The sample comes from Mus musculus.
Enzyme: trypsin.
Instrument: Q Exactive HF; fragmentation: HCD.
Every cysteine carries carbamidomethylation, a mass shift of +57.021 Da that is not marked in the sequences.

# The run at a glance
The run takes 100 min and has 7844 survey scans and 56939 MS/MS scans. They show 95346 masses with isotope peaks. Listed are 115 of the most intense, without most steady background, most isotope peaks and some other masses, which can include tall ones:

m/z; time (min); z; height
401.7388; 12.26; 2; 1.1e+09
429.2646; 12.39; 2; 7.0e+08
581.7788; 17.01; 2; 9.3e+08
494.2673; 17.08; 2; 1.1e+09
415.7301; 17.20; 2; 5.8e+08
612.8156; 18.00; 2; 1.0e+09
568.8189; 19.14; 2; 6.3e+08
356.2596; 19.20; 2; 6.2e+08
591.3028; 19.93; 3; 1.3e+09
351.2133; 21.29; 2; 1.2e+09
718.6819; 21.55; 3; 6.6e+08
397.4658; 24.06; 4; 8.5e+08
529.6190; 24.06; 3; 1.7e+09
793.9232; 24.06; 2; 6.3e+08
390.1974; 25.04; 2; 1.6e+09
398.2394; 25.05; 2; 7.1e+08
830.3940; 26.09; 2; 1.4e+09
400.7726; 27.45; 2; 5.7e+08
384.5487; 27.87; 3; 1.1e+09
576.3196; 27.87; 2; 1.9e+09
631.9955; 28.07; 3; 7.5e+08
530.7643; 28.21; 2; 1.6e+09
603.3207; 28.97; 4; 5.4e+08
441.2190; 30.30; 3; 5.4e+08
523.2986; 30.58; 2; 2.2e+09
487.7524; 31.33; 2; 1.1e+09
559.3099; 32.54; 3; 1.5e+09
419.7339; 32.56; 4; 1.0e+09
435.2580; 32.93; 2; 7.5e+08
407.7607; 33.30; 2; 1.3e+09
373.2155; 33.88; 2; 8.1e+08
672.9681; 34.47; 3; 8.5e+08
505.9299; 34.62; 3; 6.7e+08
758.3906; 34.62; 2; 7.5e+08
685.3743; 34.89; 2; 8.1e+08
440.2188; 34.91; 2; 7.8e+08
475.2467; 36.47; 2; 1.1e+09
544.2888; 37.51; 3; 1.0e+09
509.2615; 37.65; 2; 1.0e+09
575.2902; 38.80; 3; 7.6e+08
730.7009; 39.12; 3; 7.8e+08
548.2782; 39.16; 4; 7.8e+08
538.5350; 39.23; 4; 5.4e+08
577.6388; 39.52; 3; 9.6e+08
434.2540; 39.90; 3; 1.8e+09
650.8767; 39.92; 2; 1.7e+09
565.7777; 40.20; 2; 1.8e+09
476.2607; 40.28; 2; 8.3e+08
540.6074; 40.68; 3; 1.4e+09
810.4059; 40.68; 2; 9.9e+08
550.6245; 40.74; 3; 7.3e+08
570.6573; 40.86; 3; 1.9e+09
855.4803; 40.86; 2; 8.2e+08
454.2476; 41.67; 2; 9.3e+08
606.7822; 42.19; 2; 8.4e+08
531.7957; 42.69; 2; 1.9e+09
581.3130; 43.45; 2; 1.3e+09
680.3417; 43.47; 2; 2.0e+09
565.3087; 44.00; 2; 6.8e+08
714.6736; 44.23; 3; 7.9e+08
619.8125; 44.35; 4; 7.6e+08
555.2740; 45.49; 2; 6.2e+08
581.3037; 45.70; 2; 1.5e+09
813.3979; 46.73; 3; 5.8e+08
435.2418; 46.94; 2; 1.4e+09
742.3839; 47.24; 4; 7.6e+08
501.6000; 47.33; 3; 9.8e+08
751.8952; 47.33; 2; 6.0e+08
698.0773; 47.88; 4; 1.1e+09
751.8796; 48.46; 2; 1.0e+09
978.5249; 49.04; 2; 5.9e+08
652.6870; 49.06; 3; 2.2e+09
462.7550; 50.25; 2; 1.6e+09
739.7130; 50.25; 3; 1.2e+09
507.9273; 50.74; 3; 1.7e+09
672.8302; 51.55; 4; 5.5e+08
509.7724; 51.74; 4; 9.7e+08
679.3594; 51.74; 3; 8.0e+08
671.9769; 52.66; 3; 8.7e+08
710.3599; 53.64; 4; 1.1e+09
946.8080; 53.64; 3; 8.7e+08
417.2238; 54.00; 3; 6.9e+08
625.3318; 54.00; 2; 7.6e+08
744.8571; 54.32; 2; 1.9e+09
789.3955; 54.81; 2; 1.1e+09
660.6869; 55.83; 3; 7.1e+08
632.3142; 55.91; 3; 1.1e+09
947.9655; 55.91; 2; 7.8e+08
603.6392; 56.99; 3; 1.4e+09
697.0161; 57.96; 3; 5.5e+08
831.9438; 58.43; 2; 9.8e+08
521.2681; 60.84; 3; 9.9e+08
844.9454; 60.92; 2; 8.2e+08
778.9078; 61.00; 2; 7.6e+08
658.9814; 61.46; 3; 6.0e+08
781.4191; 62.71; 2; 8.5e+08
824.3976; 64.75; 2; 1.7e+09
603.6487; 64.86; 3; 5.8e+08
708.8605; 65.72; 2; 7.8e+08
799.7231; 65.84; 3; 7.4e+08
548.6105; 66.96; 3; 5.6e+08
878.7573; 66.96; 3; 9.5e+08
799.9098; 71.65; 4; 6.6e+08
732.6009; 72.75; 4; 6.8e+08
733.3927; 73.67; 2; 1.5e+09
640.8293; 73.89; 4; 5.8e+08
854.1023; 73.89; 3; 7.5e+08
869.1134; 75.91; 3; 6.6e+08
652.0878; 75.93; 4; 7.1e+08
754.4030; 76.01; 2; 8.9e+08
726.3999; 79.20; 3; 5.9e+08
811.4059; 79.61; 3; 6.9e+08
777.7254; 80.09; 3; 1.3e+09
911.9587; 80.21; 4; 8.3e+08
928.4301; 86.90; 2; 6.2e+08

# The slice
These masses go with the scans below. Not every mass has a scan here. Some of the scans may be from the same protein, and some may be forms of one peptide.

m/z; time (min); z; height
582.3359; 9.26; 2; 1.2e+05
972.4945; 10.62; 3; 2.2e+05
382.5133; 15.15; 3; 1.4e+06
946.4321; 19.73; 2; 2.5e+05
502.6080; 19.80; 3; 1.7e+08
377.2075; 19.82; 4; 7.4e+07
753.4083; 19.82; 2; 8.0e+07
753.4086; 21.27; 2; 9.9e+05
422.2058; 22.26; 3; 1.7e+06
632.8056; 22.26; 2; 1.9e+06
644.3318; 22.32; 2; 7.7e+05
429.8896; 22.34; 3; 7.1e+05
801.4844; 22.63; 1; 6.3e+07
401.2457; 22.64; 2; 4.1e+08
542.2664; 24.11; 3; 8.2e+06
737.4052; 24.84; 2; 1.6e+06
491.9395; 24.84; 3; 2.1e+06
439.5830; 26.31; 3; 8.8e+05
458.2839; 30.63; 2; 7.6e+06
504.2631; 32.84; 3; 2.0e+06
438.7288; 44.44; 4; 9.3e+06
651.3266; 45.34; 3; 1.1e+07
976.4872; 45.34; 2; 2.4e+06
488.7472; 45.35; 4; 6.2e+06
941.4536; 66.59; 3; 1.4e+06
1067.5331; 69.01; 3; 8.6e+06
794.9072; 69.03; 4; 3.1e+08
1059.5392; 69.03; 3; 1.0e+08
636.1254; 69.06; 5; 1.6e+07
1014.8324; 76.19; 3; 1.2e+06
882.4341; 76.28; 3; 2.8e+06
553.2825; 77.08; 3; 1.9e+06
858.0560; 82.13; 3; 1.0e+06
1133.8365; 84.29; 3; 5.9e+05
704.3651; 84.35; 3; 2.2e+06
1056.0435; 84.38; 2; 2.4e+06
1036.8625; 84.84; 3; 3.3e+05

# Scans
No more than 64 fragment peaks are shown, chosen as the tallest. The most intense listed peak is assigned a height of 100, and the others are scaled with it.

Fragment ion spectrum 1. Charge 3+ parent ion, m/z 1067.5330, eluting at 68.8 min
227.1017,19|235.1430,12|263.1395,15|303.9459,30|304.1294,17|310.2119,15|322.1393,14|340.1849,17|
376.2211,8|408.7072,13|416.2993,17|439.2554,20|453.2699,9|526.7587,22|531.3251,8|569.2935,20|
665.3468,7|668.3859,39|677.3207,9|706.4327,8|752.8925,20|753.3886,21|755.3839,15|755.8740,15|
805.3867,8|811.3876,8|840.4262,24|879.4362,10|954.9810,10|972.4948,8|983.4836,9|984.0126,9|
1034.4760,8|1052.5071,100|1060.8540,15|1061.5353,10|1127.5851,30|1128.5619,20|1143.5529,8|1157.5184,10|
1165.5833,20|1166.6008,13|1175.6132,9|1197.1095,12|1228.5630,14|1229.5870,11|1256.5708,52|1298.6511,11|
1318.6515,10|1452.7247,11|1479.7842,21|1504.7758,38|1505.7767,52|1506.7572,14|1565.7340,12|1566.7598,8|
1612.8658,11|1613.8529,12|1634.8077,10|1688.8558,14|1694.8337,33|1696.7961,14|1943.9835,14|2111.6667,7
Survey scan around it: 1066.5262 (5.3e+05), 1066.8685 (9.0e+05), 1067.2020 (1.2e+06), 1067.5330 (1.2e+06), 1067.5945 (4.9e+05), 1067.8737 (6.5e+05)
Peptide: YASICQQNGIVPIVEPEILPDGDHDLKR and an aluminium ion in place of three protons (+23.958 Da), position not fixed by the fragments
How sure: toss-up
From: Fructose-bisphosphate aldolase A (Aldoa, P05064) (or a close relative), if the peptide is right
Peaks accounted for:
m/z 304.1294: b3-H2O
m/z 310.2119: int(IVP)
m/z 322.1393: b3
m/z 340.1849: int(PEI)
m/z 416.2993: y3
m/z 439.2554: int(ILPD)
m/z 453.2699: int(PEIL)
m/z 526.7587: y9^2
m/z 531.3251: y4
m/z 665.3468: int(PEILPD)
m/z 668.3859: y5
m/z 752.8925: y13^2
m/z 753.3886: y13^2 isotope
m/z 840.4262: y7
m/z 1052.5071: y9
m/z 1061.5353: precursor-H2O^3
m/z 1165.5833: y10
m/z 1166.6008: y21-H2O^2
m/z 1175.6132: y21^2
m/z 1504.7758: y13
m/z 1505.7767: y13 isotope
m/z 1696.7961: b15

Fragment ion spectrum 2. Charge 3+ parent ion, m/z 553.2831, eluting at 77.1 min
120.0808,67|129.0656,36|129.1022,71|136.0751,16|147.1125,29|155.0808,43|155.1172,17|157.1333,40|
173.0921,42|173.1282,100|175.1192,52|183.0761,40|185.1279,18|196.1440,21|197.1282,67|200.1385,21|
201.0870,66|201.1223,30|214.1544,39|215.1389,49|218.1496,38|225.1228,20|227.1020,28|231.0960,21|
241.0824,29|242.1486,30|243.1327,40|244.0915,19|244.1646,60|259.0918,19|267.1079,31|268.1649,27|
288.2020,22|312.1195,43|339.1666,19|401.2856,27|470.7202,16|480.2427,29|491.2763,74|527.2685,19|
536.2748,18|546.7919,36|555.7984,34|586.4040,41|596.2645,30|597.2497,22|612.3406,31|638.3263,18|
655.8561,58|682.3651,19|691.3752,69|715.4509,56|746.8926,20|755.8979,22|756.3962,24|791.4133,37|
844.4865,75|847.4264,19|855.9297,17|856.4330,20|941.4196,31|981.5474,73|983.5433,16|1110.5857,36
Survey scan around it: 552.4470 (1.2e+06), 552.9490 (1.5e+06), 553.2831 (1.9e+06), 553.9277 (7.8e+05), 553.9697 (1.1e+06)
Peptide: no confident match

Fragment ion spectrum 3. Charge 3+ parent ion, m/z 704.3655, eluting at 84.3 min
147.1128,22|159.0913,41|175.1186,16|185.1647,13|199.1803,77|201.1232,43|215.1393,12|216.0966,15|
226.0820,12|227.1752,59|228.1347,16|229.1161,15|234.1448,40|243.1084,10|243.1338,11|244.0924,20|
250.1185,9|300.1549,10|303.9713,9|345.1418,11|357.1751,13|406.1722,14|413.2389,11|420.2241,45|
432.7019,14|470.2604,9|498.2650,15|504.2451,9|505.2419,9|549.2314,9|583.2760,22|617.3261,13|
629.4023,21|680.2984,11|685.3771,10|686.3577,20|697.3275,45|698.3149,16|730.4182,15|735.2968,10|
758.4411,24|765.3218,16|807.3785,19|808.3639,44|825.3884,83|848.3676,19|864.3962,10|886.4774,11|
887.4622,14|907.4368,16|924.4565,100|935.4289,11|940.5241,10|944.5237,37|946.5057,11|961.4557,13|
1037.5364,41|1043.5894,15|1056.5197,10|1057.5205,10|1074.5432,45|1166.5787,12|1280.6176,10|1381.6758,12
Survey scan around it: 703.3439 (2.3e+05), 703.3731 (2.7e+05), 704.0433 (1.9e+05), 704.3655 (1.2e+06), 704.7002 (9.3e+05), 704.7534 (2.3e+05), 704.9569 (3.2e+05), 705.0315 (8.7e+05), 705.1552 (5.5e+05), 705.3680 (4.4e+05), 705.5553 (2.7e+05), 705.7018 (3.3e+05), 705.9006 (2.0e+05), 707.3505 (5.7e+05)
Peptide: ILLDAGFTNELVQNYWSK
How sure: near certain
From: Voltage-dependent calcium channel subunit alpha-2/delta-1 (Cacna2d1, O08532)
Peaks accounted for:
m/z 147.1128: y1
m/z 159.0913: imm. W
m/z 199.1803: a2
m/z 201.1232: int(LD-CO)
m/z 215.1393: int(EL-CO)
m/z 216.0966: int(TN)
m/z 226.0820: int(NE-H2O)
m/z 227.1752: b2
m/z 228.1347: int(VQ)
m/z 229.1161: int(LD)
m/z 234.1448: y2
m/z 243.1084: int(QN)
m/z 243.1338: int(EL)
m/z 244.0924: int(NE)
m/z 300.1549: int(LDA)
m/z 345.1418: int(TNE)
m/z 357.1751: int(NEL)
m/z 406.1722: int(QNY)
m/z 413.2389: int(LLDA)
m/z 420.2241: y3
m/z 470.2604: int(ELVQ)
m/z 505.2419: int(VQNY)
m/z 680.2984: y5-NH3
m/z 697.3275: y5
m/z 730.4182: b7
m/z 807.3785: y6-H2O
m/z 808.3639: y6-NH3
m/z 825.3884: y6
m/z 907.4368: y7-NH3
m/z 924.4565: y7
m/z 1037.5364: y8
m/z 1057.5205: b10-NH3
m/z 1074.5432: b10
m/z 1166.5787: y9
m/z 1280.6176: y10
m/z 1381.6758: y11

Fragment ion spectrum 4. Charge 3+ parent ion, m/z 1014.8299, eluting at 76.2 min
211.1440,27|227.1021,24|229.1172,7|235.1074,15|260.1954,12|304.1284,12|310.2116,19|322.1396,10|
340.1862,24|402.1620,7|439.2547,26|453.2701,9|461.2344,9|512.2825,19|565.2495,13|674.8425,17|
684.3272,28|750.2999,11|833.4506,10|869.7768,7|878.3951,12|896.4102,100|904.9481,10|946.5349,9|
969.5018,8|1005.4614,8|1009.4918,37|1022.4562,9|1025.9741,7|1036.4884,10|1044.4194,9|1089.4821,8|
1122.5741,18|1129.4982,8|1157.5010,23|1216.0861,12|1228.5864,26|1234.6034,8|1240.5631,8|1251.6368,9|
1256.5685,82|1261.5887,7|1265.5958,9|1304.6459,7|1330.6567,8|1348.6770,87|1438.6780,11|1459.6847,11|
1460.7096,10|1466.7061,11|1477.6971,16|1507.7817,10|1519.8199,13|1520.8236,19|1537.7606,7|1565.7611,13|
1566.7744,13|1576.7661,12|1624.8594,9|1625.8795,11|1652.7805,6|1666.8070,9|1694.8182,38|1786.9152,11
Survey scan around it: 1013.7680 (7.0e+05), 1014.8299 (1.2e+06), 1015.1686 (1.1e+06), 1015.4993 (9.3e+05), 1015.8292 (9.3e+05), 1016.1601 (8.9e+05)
Peptide: none found

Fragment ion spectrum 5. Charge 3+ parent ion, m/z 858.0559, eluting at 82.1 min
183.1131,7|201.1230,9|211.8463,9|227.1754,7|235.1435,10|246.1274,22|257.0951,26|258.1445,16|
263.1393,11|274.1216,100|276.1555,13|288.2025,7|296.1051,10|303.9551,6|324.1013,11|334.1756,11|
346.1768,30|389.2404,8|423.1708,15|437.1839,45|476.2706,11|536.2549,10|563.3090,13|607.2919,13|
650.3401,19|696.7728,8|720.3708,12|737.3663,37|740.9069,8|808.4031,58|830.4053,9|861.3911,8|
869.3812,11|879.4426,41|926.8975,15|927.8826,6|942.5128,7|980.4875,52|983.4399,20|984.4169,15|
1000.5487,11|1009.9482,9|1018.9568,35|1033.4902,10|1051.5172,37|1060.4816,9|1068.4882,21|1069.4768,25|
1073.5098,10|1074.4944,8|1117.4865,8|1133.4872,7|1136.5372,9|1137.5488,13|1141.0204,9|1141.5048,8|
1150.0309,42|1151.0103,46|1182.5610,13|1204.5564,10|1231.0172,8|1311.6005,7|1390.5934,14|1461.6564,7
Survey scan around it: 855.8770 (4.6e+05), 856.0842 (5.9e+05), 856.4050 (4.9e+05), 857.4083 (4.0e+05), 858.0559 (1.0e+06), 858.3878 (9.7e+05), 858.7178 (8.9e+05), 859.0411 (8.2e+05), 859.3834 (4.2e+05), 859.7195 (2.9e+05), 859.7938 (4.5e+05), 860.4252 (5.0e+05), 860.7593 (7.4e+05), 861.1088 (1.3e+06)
Peptide: LCYVALDFEQEMATAASSSSLEK with a sodium ion in place of a proton (+21.982 Da) (unlocalised)
How sure: very likely
From: Actin, cytoplasmic 1 (Actb, P60710) (or a close relative)
Peaks accounted for:
m/z 183.1131: int(SL-H2O)
m/z 201.1230: int(SL)
m/z 235.1435: int(YV-CO)
m/z 246.1274: a2
m/z 258.1445: y2-H2O
m/z 263.1393: int(YV)
m/z 274.1216: b2
m/z 276.1555: y2
m/z 296.1051: int(CY-CO)
m/z 324.1013: int(CY)
m/z 334.1756: int(YVA)
m/z 389.2404: y3
m/z 423.1708: int(CYV)
m/z 437.1839: b3
m/z 476.2706: y4
m/z 536.2549: b4
m/z 563.3090: y5
m/z 607.2919: b5
m/z 650.3401: y6
m/z 720.3708: b6
m/z 737.3663: y7
m/z 808.4031: y8
m/z 869.3812: y16^2
m/z 879.4426: y9
m/z 926.8975: y17^2
m/z 980.4875: y10
m/z 983.4399: y18^2
m/z 1009.9482: y19-H2O^2
m/z 1018.9568: y19^2
m/z 1051.5172: y11
m/z 1068.4882: y20^2
m/z 1141.0204: y21-H2O^2
m/z 1141.5048: y21-NH3^2
m/z 1150.0309: y21^2
m/z 1182.5610: y12
m/z 1390.5934: b11
m/z 1461.6564: y14

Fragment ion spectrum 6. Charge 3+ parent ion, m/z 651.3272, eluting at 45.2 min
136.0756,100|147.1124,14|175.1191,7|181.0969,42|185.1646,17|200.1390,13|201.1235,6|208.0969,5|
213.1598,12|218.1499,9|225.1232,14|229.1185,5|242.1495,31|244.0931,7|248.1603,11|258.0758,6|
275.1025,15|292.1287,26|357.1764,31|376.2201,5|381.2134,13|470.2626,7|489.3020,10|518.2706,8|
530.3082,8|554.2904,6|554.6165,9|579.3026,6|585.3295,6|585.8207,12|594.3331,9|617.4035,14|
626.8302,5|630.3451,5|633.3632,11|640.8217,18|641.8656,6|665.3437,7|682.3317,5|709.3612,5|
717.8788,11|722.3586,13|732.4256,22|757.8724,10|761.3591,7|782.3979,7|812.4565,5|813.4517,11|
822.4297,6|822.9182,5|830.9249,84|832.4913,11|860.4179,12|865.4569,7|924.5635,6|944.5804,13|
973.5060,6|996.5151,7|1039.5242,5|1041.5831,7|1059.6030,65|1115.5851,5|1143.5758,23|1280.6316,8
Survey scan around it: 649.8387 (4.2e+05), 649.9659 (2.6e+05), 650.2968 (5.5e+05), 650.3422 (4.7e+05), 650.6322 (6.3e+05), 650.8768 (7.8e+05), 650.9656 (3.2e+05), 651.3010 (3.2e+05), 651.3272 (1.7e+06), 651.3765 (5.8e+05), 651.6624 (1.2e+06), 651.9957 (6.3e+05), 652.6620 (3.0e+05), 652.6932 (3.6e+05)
Peptide: YQPEGGRDAISIFHYAK
How sure: near certain
From: Myelin protein P0 (Mpz, P27573)
Peaks accounted for:
m/z 136.0756: imm. Y
m/z 147.1124: y1
m/z 200.1390: y2-H2O
m/z 201.1235: y2-NH3
m/z 218.1499: y2
m/z 244.0931: int(EGG)
m/z 275.1025: b2-NH3
m/z 292.1287: b2
m/z 381.2134: y3
m/z 518.2706: y4
m/z 665.3437: y5
m/z 709.3612: y13-NH3^2
m/z 717.8788: y13^2
m/z 782.3979: y14^2
m/z 830.9249: y15^2
m/z 865.4569: y7
Probable co-eluting peptide: LQDLVDKLQTK/2 at m/z 650.88, with b2 242.1495, y2 248.1603, b3 357.1764, y3 376.2201, b4 470.2626, y4 489.3020, y6 732.4256, b7 812.4565, y8 944.5804, y9 1059.6030

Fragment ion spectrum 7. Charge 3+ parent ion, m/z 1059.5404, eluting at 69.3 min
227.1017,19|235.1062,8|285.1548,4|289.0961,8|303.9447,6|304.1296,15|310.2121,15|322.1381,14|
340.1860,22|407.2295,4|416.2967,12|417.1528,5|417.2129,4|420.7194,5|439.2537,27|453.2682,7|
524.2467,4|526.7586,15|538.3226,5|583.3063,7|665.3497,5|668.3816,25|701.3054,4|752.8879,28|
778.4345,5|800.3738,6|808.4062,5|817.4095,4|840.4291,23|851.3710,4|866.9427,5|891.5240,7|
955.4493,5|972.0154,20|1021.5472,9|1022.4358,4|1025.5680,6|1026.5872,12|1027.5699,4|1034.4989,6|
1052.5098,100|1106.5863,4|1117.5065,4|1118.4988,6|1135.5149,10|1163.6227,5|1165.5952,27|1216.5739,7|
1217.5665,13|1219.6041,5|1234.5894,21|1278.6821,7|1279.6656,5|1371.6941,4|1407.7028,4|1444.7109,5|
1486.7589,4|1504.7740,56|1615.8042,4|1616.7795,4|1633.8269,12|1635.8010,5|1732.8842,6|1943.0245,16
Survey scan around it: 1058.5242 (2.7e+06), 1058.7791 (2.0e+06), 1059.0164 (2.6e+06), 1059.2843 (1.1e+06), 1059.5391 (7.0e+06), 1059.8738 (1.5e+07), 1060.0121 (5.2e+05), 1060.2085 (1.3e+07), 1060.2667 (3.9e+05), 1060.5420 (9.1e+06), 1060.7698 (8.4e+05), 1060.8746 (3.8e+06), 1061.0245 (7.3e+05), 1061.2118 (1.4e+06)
Peptide: YASICQQNGIVPIVEPEILPDGDHDLKR
How sure: near certain
From: Fructose-bisphosphate aldolase A (Aldoa, P05064) (or a close relative)
Peaks accounted for:
m/z 227.1017: int(EP)
m/z 235.1062: b2
m/z 285.1548: int(NGI)
m/z 289.0961: int(CQ)
m/z 304.1296: b3-H2O
m/z 310.2121: int(IVP)
m/z 322.1381: b3
m/z 340.1860: int(PEI)
m/z 416.2967: y3
m/z 417.1528: int(CQQ)
m/z 417.2129: b4-H2O
m/z 420.7194: y7^2
m/z 439.2537: int(PIVE)
m/z 453.2682: int(PEIL)
m/z 526.7586: y9^2
m/z 583.3063: y10^2
m/z 665.3497: int(PIVEPE)
m/z 668.3816: y5
m/z 752.8879: y13^2
m/z 808.4062: y14-H2O^2
m/z 817.4095: y14^2
m/z 840.4291: y7
m/z 851.3710: b7
m/z 866.9427: y15^2
m/z 955.4493: y8
m/z 972.0154: y17^2
m/z 1021.5472: y18^2
m/z 1022.4358: b9
m/z 1034.4989: y9-H2O
m/z 1052.5098: y9
m/z 1106.5863: y20^2
m/z 1117.5065: b10-H2O
m/z 1118.4988: b10-NH3
m/z 1135.5149: b10
m/z 1163.6227: y21^2
m/z 1165.5952: y10
m/z 1216.5739: b11-H2O
m/z 1217.5665: b11-NH3
m/z 1234.5894: b11
m/z 1278.6821: y11
m/z 1371.6941: y24^2
m/z 1407.7028: y12
m/z 1444.7109: b13
m/z 1486.7589: y13-H2O
m/z 1504.7740: y13
m/z 1615.8042: y14-H2O
m/z 1616.7795: y14-NH3
m/z 1633.8269: y14
m/z 1732.8842: y15
m/z 1943.0245: y17

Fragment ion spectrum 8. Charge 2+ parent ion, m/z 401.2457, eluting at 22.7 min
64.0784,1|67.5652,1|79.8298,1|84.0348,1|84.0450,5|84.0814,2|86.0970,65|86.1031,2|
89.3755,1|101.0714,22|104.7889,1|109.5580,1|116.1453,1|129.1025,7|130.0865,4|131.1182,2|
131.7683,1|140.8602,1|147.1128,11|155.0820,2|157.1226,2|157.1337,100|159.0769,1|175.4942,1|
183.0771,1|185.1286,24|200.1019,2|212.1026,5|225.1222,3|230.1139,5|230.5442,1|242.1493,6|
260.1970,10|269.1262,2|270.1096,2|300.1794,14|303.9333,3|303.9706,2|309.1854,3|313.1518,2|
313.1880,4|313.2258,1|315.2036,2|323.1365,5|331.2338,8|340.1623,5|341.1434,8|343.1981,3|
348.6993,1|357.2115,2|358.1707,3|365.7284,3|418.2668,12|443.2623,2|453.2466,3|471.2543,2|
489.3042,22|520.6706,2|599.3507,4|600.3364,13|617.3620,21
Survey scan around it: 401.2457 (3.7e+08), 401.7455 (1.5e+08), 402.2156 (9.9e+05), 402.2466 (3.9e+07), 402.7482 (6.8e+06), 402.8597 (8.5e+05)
Peptide: ALQASALK
How sure: near certain
From: Fructose-bisphosphate aldolase A (Aldoa, P05064)
Peaks accounted for:
m/z 84.0450: imm. Q-NH3
m/z 84.0814: imm. K-NH3
m/z 86.0970: imm. L/I
m/z 101.0714: imm. Q
m/z 129.1025: y1-H2O
m/z 130.0865: y1-NH3
m/z 147.1128: y1
m/z 157.1337: a2
m/z 159.0769: int(AS)
m/z 185.1286: b2
m/z 200.1019: int(QA)
m/z 212.1026: int(ASA-H2O)
m/z 230.1139: int(ASA)
m/z 242.1493: int(LQ)
m/z 260.1970: y2
m/z 300.1794: y6-H2O^2
m/z 309.1854: y6^2
m/z 313.1880: b3
m/z 313.2258: y3-H2O
m/z 331.2338: y3
m/z 343.1981: int(ASAL)
m/z 357.2115: y7-NH3^2
m/z 358.1707: int(QASA)
m/z 365.7284: y7^2
m/z 418.2668: y4
m/z 443.2623: a5
m/z 453.2466: b5-H2O
m/z 471.2543: b5
m/z 489.3042: y5
m/z 599.3507: y6-H2O
m/z 600.3364: y6-NH3
m/z 617.3620: y6

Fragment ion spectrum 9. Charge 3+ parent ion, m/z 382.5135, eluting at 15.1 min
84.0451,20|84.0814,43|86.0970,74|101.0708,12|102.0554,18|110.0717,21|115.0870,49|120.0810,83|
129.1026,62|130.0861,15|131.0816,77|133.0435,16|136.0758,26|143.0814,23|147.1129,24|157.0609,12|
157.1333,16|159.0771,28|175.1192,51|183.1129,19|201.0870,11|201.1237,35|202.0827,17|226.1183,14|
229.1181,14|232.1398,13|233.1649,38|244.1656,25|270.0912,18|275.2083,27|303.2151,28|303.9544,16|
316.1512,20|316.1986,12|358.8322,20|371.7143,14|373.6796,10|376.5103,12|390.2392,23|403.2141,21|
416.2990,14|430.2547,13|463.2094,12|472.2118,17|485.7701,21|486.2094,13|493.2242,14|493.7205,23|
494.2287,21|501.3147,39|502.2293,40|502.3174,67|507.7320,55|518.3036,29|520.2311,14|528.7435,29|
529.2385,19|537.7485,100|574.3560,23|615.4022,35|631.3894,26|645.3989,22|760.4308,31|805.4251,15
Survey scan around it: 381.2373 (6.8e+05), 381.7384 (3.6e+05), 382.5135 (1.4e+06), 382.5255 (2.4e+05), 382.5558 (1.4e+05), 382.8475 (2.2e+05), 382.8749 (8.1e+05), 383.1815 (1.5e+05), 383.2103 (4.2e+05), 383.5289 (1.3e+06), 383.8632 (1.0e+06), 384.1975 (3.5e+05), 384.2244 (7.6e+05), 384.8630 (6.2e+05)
Peptide: AAQEEYIKR and a calcium ion in place of two protons (+37.947 Da), position not fixed by the fragments
How sure: very likely
From: Fructose-bisphosphate aldolase A (Aldoa, P05064)
Peaks accounted for:
m/z 84.0451: imm. E-H2O
m/z 84.0814: imm. K-NH3
m/z 86.0970: imm. L/I
m/z 101.0708: imm. Q
m/z 102.0554: imm. E
m/z 115.0870: a2
m/z 136.0758: imm. Y
m/z 143.0814: b2
m/z 175.1192: y1
m/z 303.2151: y2
m/z 358.8322: y8^3
m/z 373.6796: y5^2
m/z 376.5103: precursor-H2O^3
m/z 416.2990: y3
m/z 486.2094: b8^2
m/z 493.2242: y7-H2O^2
m/z 493.7205: y7-NH3^2
m/z 502.2293: y7^2
m/z 528.7435: y8-H2O^2
m/z 529.2385: y8-NH3^2
m/z 537.7485: y8^2

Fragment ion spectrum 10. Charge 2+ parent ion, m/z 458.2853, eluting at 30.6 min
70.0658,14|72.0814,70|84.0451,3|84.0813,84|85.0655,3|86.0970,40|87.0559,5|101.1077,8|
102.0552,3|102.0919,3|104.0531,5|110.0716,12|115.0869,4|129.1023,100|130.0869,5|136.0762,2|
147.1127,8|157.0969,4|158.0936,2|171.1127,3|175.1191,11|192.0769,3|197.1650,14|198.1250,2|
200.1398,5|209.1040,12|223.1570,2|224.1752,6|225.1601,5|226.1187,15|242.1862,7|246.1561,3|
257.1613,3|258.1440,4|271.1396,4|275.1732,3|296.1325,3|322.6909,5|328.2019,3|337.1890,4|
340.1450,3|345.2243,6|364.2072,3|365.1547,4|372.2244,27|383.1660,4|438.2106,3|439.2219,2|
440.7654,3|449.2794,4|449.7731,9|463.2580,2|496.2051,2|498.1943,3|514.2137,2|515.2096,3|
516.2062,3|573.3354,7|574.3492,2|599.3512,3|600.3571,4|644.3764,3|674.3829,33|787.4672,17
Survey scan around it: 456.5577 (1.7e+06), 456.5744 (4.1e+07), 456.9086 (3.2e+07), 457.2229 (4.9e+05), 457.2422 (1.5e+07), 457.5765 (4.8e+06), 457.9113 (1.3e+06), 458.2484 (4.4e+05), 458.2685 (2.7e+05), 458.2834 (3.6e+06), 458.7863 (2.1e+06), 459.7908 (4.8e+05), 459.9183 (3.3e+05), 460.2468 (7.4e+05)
Peptide: KLTDIGIR
How sure: near certain
From: a variant or close relative of Long-chain specific acyl-CoA dehydrogenase, mitochondrial (Acadl, P51174)
Peaks accounted for:
m/z 84.0813: imm. K-NH3
m/z 86.0970: imm. L/I
m/z 101.1077: a1
m/z 158.0936: y1-NH3
m/z 175.1191: y1
m/z 224.1752: b2-H2O
m/z 225.1601: b2-NH3
m/z 242.1862: b2
m/z 328.2019: y3-NH3
m/z 345.2243: y3
m/z 449.2794: precursor-H2O^2
m/z 449.7731: precursor-NH3^2
m/z 573.3354: y5
m/z 674.3829: y6
m/z 787.4672: y7

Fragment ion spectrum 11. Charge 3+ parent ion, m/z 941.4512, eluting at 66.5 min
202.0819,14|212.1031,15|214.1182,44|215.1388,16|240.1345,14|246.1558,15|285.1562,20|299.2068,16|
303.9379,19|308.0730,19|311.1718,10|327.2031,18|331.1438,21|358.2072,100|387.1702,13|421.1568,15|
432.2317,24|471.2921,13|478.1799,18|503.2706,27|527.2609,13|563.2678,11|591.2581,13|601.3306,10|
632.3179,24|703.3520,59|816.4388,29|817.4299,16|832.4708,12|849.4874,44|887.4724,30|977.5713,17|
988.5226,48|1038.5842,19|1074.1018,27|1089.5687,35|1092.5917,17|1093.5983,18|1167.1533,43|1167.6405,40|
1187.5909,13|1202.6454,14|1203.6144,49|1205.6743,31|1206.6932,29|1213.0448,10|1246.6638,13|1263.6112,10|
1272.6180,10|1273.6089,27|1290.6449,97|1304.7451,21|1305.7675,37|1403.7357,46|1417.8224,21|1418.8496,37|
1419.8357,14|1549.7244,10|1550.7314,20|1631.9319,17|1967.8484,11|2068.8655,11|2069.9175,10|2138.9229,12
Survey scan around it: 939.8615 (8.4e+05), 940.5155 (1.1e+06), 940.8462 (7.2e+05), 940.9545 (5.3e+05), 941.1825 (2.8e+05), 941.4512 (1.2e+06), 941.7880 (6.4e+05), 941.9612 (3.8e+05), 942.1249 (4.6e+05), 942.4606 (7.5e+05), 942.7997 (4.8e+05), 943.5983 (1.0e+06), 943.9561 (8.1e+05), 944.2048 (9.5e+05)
Peptide: AAALATGCTVDIESEAHDYYNVIPNK
How sure: very likely
From: Xaa-Arg dipeptidase (Pm20d2, A3KG59)
Peaks accounted for:
m/z 214.1182: b3
m/z 299.2068: a4
m/z 327.2031: b4
m/z 358.2072: y3
m/z 471.2921: y4
m/z 1213.0448: y21^2
m/z 1273.6089: b13
m/z 1549.7244: y13
m/z 2138.9229: b20

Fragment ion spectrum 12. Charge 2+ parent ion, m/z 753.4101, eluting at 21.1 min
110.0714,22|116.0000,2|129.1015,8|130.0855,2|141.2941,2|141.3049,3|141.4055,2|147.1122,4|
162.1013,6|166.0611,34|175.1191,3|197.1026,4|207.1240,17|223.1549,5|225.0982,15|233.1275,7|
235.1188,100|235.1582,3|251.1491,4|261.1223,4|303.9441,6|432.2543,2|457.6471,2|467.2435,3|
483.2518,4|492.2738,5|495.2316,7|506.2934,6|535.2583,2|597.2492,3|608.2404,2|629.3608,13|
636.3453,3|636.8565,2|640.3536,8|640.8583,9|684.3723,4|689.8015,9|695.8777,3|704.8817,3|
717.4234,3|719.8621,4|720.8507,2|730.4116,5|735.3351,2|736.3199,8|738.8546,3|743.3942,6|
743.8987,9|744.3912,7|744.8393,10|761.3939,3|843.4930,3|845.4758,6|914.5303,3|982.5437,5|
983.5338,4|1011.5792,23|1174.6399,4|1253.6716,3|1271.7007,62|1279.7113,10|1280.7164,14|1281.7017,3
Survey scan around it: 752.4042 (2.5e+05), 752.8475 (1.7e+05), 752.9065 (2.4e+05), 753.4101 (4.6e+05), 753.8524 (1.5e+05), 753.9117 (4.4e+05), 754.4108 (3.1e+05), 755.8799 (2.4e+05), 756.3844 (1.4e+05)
Peptide: PHPYPALTPEQKK
How sure: near certain
From: Fructose-bisphosphate aldolase A (Aldoa, P05064)
Peaks accounted for:
m/z 110.0714: imm. H
m/z 129.1015: y1-H2O
m/z 130.0855: y1-NH3
m/z 147.1122: y1
m/z 207.1240: a2
m/z 233.1275: int(PY-CO)
m/z 235.1188: b2
m/z 261.1223: int(PY)
m/z 483.2518: int(PEQK)
m/z 495.2316: b4
m/z 506.2934: y9^2
m/z 629.3608: y5
m/z 636.3453: y11^2
m/z 695.8777: y12-H2O^2
m/z 704.8817: y12^2
m/z 730.4116: y6
m/z 744.3912: precursor-H2O^2
m/z 843.4930: y7
m/z 914.5303: y8
m/z 1011.5792: y9
m/z 1174.6399: y10
m/z 1253.6716: y11-H2O
m/z 1271.7007: y11
Probable co-eluting peptide: HSPSIHQSVVAVSR/2 at m/z 752.41, with y1 175.1191, b2 225.0982, y4 432.2543, y7 717.4234, y9 982.5437, y12 1279.7113

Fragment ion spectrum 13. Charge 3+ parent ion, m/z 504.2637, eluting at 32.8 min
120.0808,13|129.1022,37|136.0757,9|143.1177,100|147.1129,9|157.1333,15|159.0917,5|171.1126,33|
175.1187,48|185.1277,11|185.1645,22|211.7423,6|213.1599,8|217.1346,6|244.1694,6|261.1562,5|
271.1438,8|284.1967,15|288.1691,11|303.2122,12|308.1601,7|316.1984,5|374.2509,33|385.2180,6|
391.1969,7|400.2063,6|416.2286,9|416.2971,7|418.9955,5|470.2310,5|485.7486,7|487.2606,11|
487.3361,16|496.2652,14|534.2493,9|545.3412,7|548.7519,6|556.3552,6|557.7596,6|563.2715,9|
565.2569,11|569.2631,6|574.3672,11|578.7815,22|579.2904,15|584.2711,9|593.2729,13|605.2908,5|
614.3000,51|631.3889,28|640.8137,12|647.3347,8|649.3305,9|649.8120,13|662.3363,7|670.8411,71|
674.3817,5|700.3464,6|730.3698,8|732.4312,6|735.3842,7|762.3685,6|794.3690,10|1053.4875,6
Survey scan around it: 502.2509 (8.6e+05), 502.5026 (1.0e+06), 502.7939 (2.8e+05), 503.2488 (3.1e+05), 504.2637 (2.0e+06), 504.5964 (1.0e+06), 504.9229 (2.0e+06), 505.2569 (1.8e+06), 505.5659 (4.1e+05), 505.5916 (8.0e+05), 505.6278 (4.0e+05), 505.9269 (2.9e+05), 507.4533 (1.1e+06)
Peptide: GILAADESTGSIAKR + a sodium ion in place of a proton (+21.982 Da) (site open)
How sure: very likely
From: Fructose-bisphosphate aldolase A (Aldoa, P05064)
Peaks accounted for:
m/z 143.1177: a2
m/z 157.1333: int(LA-CO)
m/z 171.1126: b2
m/z 175.1187: y1
m/z 185.1277: int(LA)
m/z 244.1694: y4^2
m/z 284.1967: b3
m/z 303.2122: y2
m/z 316.1984: y6^2
m/z 374.2509: y3
m/z 487.3361: y4
m/z 556.3552: y5-H2O
m/z 574.3672: y5
m/z 578.7815: y11^2
m/z 605.2908: y12-H2O^2
m/z 614.3000: y12^2
m/z 631.3889: y6
m/z 670.8411: y13^2
m/z 732.4312: y7

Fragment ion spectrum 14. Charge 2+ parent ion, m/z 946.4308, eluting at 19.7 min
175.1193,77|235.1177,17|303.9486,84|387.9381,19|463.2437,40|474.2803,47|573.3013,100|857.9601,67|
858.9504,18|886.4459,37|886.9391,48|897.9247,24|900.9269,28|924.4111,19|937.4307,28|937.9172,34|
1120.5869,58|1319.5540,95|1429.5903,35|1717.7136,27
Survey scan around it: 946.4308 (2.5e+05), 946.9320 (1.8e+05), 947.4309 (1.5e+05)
Peptide: TSIRDPCAGPVCDCKR
How sure: toss-up
From: Voltage-dependent calcium channel subunit alpha-2/delta-1 (Cacna2d1, O08532), if the peptide is right
Peaks accounted for:
m/z 175.1193: y1
m/z 463.2437: y3
m/z 573.3013: b5
m/z 937.4307: precursor-H2O^2
m/z 937.9172: precursor-NH3^2
m/z 1319.5540: y11
m/z 1717.7136: b15

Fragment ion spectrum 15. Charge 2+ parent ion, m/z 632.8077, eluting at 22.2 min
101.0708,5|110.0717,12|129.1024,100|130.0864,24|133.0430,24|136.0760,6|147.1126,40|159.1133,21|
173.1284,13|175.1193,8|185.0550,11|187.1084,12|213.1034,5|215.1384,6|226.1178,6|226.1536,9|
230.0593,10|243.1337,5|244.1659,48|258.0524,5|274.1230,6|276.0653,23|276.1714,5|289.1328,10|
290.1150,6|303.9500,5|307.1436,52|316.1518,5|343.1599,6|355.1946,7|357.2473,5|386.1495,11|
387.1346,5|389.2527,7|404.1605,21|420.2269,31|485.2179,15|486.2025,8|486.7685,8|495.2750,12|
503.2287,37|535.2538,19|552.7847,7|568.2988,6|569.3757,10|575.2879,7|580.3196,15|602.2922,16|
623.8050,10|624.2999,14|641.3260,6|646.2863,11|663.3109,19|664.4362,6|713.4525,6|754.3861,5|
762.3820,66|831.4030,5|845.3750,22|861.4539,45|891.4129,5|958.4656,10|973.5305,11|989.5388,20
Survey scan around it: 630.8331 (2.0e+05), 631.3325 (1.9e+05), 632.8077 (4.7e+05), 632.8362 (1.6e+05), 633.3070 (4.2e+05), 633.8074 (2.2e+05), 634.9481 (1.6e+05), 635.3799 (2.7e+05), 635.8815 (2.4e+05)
Peptide: CDKVVQDLCK
How sure: near certain
From: Electron transfer flavoprotein subunit alpha, mitochondrial (Etfa, Q99LC5)
Peaks accounted for:
m/z 101.0708: imm. Q
m/z 129.1024: y1-H2O
m/z 130.0864: y1-NH3
m/z 133.0430: a1
m/z 147.1126: y1
m/z 258.0524: b2-H2O
m/z 274.1230: int(LC)
m/z 276.0653: b2
m/z 289.1328: y2-H2O
m/z 290.1150: y2-NH3
m/z 307.1436: y2
m/z 343.1599: int(VQD)
m/z 386.1495: b3-H2O
m/z 387.1346: b3-NH3
m/z 404.1605: b3
m/z 420.2269: y3
m/z 485.2179: b4-H2O
m/z 486.2025: b4-NH3
m/z 486.7685: y8-NH3^2
m/z 495.2750: y8^2
m/z 503.2287: b4
m/z 535.2538: y4
m/z 552.7847: y9^2
m/z 602.2922: b5
m/z 623.8050: precursor-H2O^2
m/z 624.2999: precursor-NH3^2
m/z 646.2863: y5-NH3
m/z 663.3109: y5
m/z 762.3820: y6
m/z 845.3750: b7
m/z 861.4539: y7
m/z 958.4656: b8
m/z 989.5388: y8

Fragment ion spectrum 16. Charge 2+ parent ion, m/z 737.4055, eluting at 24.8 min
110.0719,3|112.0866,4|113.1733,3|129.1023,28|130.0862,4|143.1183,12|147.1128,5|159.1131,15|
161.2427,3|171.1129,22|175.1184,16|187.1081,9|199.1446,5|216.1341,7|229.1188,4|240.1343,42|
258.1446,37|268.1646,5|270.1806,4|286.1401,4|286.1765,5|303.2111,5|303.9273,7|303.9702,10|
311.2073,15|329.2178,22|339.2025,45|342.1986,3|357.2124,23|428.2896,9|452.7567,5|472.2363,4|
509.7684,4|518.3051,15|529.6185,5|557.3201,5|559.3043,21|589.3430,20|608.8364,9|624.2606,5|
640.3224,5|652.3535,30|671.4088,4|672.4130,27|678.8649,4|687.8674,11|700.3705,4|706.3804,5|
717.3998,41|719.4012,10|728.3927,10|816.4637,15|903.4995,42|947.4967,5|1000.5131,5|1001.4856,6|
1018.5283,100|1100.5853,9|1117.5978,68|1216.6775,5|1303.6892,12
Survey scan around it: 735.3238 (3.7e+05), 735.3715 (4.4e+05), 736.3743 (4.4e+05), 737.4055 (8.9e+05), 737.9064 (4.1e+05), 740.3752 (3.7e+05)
Peptide: VASVVDSVQASQKR
How sure: near certain
From: Caveolae-associated protein 4 (Cavin4, A2AMM0)
Peaks accounted for:
m/z 112.0866: imm. R-NH3
m/z 143.1183: a2
m/z 159.1131: int(SV-CO)
m/z 171.1129: b2
m/z 175.1184: y1
m/z 187.1081: int(SV)
m/z 199.1446: int(VV)
m/z 240.1343: b3-H2O
m/z 258.1446: b3
m/z 268.1646: int(SVV-H2O)
m/z 286.1765: int(SVV)
m/z 303.2111: y2
m/z 329.2178: a4
m/z 339.2025: b4-H2O
m/z 357.2124: b4
m/z 509.7684: y9^2
m/z 518.3051: y4
m/z 559.3043: y10^2
m/z 589.3430: y5
m/z 608.8364: y11^2
m/z 640.3224: b7-H2O
m/z 652.3535: y12^2
m/z 678.8649: y13-H2O^2
m/z 687.8674: y13^2
m/z 700.3705: y6-NH3
m/z 717.3998: y6
m/z 728.3927: precursor-H2O^2
m/z 816.4637: y7
m/z 903.4995: y8
m/z 1000.5131: y9-H2O
m/z 1018.5283: y9
m/z 1117.5978: y10
m/z 1216.6775: y11
m/z 1303.6892: y12

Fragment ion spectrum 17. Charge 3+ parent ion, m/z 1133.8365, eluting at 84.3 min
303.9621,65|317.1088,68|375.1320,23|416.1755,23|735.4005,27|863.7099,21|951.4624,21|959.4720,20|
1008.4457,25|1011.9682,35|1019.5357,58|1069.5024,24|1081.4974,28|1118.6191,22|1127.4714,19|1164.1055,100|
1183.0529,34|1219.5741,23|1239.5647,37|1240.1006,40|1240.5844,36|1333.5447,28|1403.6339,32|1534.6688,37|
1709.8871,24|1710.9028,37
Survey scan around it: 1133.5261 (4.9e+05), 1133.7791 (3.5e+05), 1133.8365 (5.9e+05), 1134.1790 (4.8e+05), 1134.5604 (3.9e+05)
Peptide: unidentified

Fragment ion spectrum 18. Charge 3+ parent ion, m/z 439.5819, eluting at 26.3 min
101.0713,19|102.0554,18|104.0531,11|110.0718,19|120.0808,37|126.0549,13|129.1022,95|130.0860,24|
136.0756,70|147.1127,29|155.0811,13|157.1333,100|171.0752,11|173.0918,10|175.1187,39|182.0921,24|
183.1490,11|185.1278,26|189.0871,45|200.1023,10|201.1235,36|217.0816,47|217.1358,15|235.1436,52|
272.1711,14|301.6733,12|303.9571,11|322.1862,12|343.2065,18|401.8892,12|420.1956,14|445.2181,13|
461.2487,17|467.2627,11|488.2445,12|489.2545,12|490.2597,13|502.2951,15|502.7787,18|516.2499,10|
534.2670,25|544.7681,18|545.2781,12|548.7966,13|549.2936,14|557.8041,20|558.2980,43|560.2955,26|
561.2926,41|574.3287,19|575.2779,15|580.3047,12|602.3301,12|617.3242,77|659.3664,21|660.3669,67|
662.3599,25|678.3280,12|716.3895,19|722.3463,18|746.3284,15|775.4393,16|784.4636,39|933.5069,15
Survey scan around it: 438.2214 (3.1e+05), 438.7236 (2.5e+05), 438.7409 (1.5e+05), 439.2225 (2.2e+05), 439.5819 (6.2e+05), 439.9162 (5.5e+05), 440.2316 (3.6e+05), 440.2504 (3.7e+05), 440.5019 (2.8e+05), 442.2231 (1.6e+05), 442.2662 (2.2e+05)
Against scan 8, the neutral mass is about 515.25 Da heavier. The peaks in common include scan 8's b2 and y1. Shifted by that mass: scan 8's y2 to 775.4393 (y7 here), y4 to 933.5069 (y9 here).
Peptide: ALQASALKAW(ox)GGK
How sure: likely
From: Fructose-bisphosphate aldolase A (Aldoa, P05064), if the peptide is right
Peaks accounted for:
m/z 101.0713: imm. Q
m/z 129.1022: y1-H2O
m/z 130.0860: y1-NH3
m/z 147.1127: y1
m/z 157.1333: a2
m/z 185.1278: b2
m/z 445.2181: y4-H2O
m/z 467.2627: y9^2
m/z 502.7787: y10^2
m/z 534.2670: y5
m/z 548.7966: b11-NH3^2
m/z 549.2936: b11-NH3^2 isotope
m/z 557.8041: y11-H2O^2
m/z 558.2980: y11-NH3^2
m/z 662.3599: y6
m/z 775.4393: y7
m/z 933.5069: y9

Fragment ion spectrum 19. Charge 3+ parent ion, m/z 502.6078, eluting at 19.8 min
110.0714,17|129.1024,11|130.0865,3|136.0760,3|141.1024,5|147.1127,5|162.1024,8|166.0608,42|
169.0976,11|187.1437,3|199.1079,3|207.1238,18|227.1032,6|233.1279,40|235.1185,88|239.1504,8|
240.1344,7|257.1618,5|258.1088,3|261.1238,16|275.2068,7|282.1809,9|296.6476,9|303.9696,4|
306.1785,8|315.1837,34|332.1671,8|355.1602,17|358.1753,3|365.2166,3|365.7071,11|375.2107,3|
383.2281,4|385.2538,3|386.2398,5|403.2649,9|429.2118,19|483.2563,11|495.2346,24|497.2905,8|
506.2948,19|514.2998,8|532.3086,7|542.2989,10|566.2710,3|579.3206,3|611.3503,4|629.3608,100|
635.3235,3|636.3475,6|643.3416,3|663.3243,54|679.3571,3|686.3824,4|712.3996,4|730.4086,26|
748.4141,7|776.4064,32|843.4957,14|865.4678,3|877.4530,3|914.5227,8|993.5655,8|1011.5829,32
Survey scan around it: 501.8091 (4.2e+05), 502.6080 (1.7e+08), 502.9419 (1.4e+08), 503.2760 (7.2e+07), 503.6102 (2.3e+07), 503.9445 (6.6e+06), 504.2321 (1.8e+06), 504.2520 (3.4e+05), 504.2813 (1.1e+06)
The same neutral mass as scan 12, at another charge. The peaks in common include scan 12's y1, y5, y6, y7, y8, y9, y9^2 and y11^2.
Peptide: PHPYPALTPEQKK
How sure: near certain
From: Fructose-bisphosphate aldolase A (Aldoa, P05064)
Peaks accounted for:
m/z 110.0714: imm. H
m/z 129.1024: y1-H2O
m/z 130.0865: y1-NH3
m/z 136.0760: imm. Y
m/z 141.1024: int(PA-CO)
m/z 147.1127: y1
m/z 169.0976: int(PA)
m/z 199.1079: int(TP)
m/z 207.1238: a2
m/z 227.1032: int(PE)
m/z 233.1279: int(PY-CO)
m/z 235.1185: b2
m/z 257.1618: int(QK)
m/z 258.1088: int(EQ)
m/z 261.1238: int(PY)
m/z 275.2068: y2
m/z 282.1809: int(PAL)
m/z 296.6476: b5^2
m/z 306.1785: y5-H2O^2
m/z 315.1837: y5^2
m/z 332.1671: b3
m/z 355.1602: int(PEQ)
m/z 358.1753: int(PYP)
m/z 365.7071: y6^2
m/z 383.2281: int(PALT)
m/z 385.2538: y3-H2O
m/z 386.2398: y3-NH3
m/z 403.2649: y3
m/z 429.2118: int(PYPA)
m/z 483.2563: int(PEQK)
m/z 495.2346: b4
m/z 497.2905: y9-H2O^2
m/z 506.2948: y9^2
m/z 514.2998: y4-H2O
m/z 532.3086: y4
m/z 542.2989: int(PYPAL)
m/z 611.3503: y5-H2O
m/z 629.3608: y5
m/z 636.3475: y11^2
m/z 643.3416: int(PYPALT)
m/z 663.3243: b6
m/z 712.3996: y6-H2O
m/z 730.4086: y6
m/z 748.4141: a7
m/z 776.4064: b7
m/z 843.4957: y7
m/z 877.4530: b8
m/z 914.5227: y8
m/z 993.5655: y9-H2O
m/z 1011.5829: y9

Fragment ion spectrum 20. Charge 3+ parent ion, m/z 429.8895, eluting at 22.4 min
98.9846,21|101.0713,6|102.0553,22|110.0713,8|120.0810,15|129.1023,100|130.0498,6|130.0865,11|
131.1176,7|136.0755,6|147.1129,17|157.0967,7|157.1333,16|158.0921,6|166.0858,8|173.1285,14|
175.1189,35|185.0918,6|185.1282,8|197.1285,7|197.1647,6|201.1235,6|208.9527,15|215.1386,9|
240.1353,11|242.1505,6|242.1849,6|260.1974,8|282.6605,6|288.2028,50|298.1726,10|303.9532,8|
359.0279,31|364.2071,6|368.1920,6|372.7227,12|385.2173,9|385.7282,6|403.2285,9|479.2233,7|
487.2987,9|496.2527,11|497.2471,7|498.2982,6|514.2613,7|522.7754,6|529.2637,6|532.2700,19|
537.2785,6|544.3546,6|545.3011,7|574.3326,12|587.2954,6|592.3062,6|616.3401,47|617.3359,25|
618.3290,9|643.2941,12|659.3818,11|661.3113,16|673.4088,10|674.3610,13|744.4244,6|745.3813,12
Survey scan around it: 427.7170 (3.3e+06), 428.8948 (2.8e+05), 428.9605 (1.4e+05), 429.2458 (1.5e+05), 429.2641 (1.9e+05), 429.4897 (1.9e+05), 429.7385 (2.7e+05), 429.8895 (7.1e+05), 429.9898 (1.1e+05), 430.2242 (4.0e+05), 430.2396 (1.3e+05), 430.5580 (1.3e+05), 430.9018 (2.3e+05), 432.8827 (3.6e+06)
Peptide: EKQQLEEDLR
How sure: near certain
From: Voltage-dependent L-type calcium channel subunit alpha-1S (Cacna1s, Q02789)
Peaks accounted for:
m/z 101.0713: imm. Q
m/z 102.0553: a1
m/z 158.0921: y1-NH3
m/z 175.1189: y1
m/z 185.0918: b3-NH3^2
m/z 240.1353: b2-H2O
m/z 288.2028: y2
m/z 368.1920: b3-H2O
m/z 385.2173: y3-H2O
m/z 403.2285: y3
m/z 496.2527: b4-H2O
m/z 514.2613: b4
m/z 532.2700: y4
m/z 661.3113: y5

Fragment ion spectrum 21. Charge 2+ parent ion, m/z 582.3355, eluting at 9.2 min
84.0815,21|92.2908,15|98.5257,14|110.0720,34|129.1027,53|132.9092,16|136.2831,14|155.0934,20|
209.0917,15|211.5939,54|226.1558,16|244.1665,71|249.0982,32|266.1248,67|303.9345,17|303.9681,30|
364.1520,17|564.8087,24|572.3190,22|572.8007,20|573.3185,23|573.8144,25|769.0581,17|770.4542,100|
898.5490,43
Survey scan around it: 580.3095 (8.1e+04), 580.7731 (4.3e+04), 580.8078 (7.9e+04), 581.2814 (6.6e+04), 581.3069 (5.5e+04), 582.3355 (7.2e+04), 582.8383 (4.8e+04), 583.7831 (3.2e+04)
Peptide: HQKPVLTGQR
How sure: toss-up
From: eIF5-mimic protein 1 (Bzw2, Q91VK1), if the peptide is right
Peaks accounted for:
m/z 84.0815: imm. K-NH3
m/z 110.0720: imm. H
m/z 226.1558: int(KP)
m/z 249.0982: b2-NH3
m/z 266.1248: b2
m/z 572.3190: b5-H2O
m/z 573.3185: b5-NH3
m/z 573.8144: precursor-NH3^2
m/z 770.4542: y7
m/z 898.5490: y8

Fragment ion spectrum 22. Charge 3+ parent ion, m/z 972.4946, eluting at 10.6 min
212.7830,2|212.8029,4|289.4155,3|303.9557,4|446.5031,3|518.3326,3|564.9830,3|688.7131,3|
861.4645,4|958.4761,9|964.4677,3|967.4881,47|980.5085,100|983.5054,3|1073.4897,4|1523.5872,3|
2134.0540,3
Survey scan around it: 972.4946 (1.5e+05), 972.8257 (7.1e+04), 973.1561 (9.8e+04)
Peptide: not identified

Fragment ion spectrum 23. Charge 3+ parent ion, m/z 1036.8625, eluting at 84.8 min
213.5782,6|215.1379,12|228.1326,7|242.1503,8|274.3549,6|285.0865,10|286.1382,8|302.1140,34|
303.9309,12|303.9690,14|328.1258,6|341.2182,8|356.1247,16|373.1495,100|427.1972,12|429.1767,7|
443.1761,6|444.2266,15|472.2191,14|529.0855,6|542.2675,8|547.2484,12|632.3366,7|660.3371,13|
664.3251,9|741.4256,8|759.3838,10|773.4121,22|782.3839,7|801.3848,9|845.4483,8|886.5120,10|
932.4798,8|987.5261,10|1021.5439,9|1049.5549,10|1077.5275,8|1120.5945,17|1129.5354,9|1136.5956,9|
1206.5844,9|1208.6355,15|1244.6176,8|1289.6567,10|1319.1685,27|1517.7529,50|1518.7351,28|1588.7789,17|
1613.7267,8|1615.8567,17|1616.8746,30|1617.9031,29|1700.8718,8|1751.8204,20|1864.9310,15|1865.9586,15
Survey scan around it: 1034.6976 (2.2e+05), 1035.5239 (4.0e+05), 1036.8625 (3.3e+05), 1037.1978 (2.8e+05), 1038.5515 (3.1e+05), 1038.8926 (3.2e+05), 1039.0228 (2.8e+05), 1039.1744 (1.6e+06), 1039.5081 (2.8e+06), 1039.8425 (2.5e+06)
Peptide: WDAVPGATGYLILYAPLTEGLAGDEKEMK
How sure: very likely
From: Collagen alpha-1(XIV) chain (Col14a1, Q80X19)
Peaks accounted for:
m/z 242.1503: int(GLA)
m/z 286.1382: int(DAV)
m/z 302.1140: b2
m/z 373.1495: b3
m/z 444.2266: a4
m/z 472.2191: b4
m/z 547.2484: int(PGATGY)
m/z 664.3251: y5
m/z 759.3838: y14^2
m/z 1077.5275: y10
m/z 1206.5844: y11
m/z 1244.6176: b12
m/z 1319.1685: y25^2
m/z 1517.7529: y14
m/z 1588.7789: y15
m/z 1751.8204: y16
m/z 1864.9310: y17

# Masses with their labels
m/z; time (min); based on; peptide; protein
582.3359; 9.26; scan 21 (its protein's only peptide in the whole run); HQKPVLTGQR (uncertain); Bzw2, if the peptide is right (rests on one peptide)
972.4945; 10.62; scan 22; unlabelled; -
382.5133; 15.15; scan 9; AAQEEYIKR with a calcium ion in place of two protons (+37.947 Da) (unlocalised); Aldoa
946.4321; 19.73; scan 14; TSIRDPCAGPVCDCKR (uncertain); Cacna2d1, if the peptide is right
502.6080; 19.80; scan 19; PHPYPALTPEQKK; Aldoa
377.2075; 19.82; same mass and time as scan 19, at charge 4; PHPYPALTPEQKK; Aldoa
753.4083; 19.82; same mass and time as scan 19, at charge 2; PHPYPALTPEQKK; Aldoa
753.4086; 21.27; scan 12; PHPYPALTPEQKK; Aldoa
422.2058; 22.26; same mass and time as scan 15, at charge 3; CDKVVQDLCK; Etfa
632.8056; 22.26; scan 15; CDKVVQDLCK; Etfa
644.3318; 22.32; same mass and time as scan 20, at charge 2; EKQQLEEDLR; Cacna1s
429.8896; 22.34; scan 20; EKQQLEEDLR; Cacna1s
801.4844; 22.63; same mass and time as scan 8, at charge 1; ALQASALK; Aldoa
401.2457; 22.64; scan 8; ALQASALK; Aldoa
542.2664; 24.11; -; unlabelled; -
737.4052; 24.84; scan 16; VASVVDSVQASQKR; Cavin4
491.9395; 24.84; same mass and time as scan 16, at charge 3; VASVVDSVQASQKR; Cavin4
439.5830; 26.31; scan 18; ALQASALKAW(ox)GGK (uncertain); Aldoa, if the peptide is right
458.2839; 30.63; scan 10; KLTDIGIR; a variant or close relative of Acadl
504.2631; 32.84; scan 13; GILAADESTGSIAKR plus a sodium ion in place of a proton (+21.982 Da), site not determined; Aldoa
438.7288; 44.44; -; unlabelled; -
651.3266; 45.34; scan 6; YQPEGGRDAISIFHYAK; Mpz
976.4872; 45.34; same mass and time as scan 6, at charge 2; YQPEGGRDAISIFHYAK; Mpz
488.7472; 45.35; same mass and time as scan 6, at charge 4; YQPEGGRDAISIFHYAK; Mpz
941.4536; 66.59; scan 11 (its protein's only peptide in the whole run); AAALATGCTVDIESEAHDYYNVIPNK; Pm20d2 (rests on one peptide)
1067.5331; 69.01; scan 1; YASICQQNGIVPIVEPEILPDGDHDLKR with an aluminium ion in place of three protons (+23.958 Da) (unlocalised) (only a guess); Aldoa (or a close relative), if the peptide is right
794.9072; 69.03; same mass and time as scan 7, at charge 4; YASICQQNGIVPIVEPEILPDGDHDLKR; Aldoa (or a close relative)
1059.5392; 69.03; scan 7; YASICQQNGIVPIVEPEILPDGDHDLKR; Aldoa (or a close relative)
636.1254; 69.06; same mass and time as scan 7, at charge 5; YASICQQNGIVPIVEPEILPDGDHDLKR; Aldoa (or a close relative)
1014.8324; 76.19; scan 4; unlabelled; -
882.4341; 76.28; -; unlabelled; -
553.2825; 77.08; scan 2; unlabelled; -
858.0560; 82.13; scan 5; LCYVALDFEQEMATAASSSSLEK with a sodium ion in place of a proton (+21.982 Da); the site is not settled; Actb (or a close relative)
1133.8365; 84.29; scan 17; unlabelled; -
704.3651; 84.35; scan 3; ILLDAGFTNELVQNYWSK; Cacna2d1
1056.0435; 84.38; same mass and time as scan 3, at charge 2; ILLDAGFTNELVQNYWSK; Cacna2d1
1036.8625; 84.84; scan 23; WDAVPGATGYLILYAPLTEGLAGDEKEMK; Col14a1

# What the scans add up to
- Scans 7, 8, 9, 12, 13 and 19: 5 peptides of Fructose-bisphosphate aldolase A (Aldoa, P05064). These scans cover residues 2-14, 29-43, 174-201, 305-312 and 323-331 of its 364 residues. 1 of the peptides could also come from a close relative. Scans 1 and 18 may belong here too.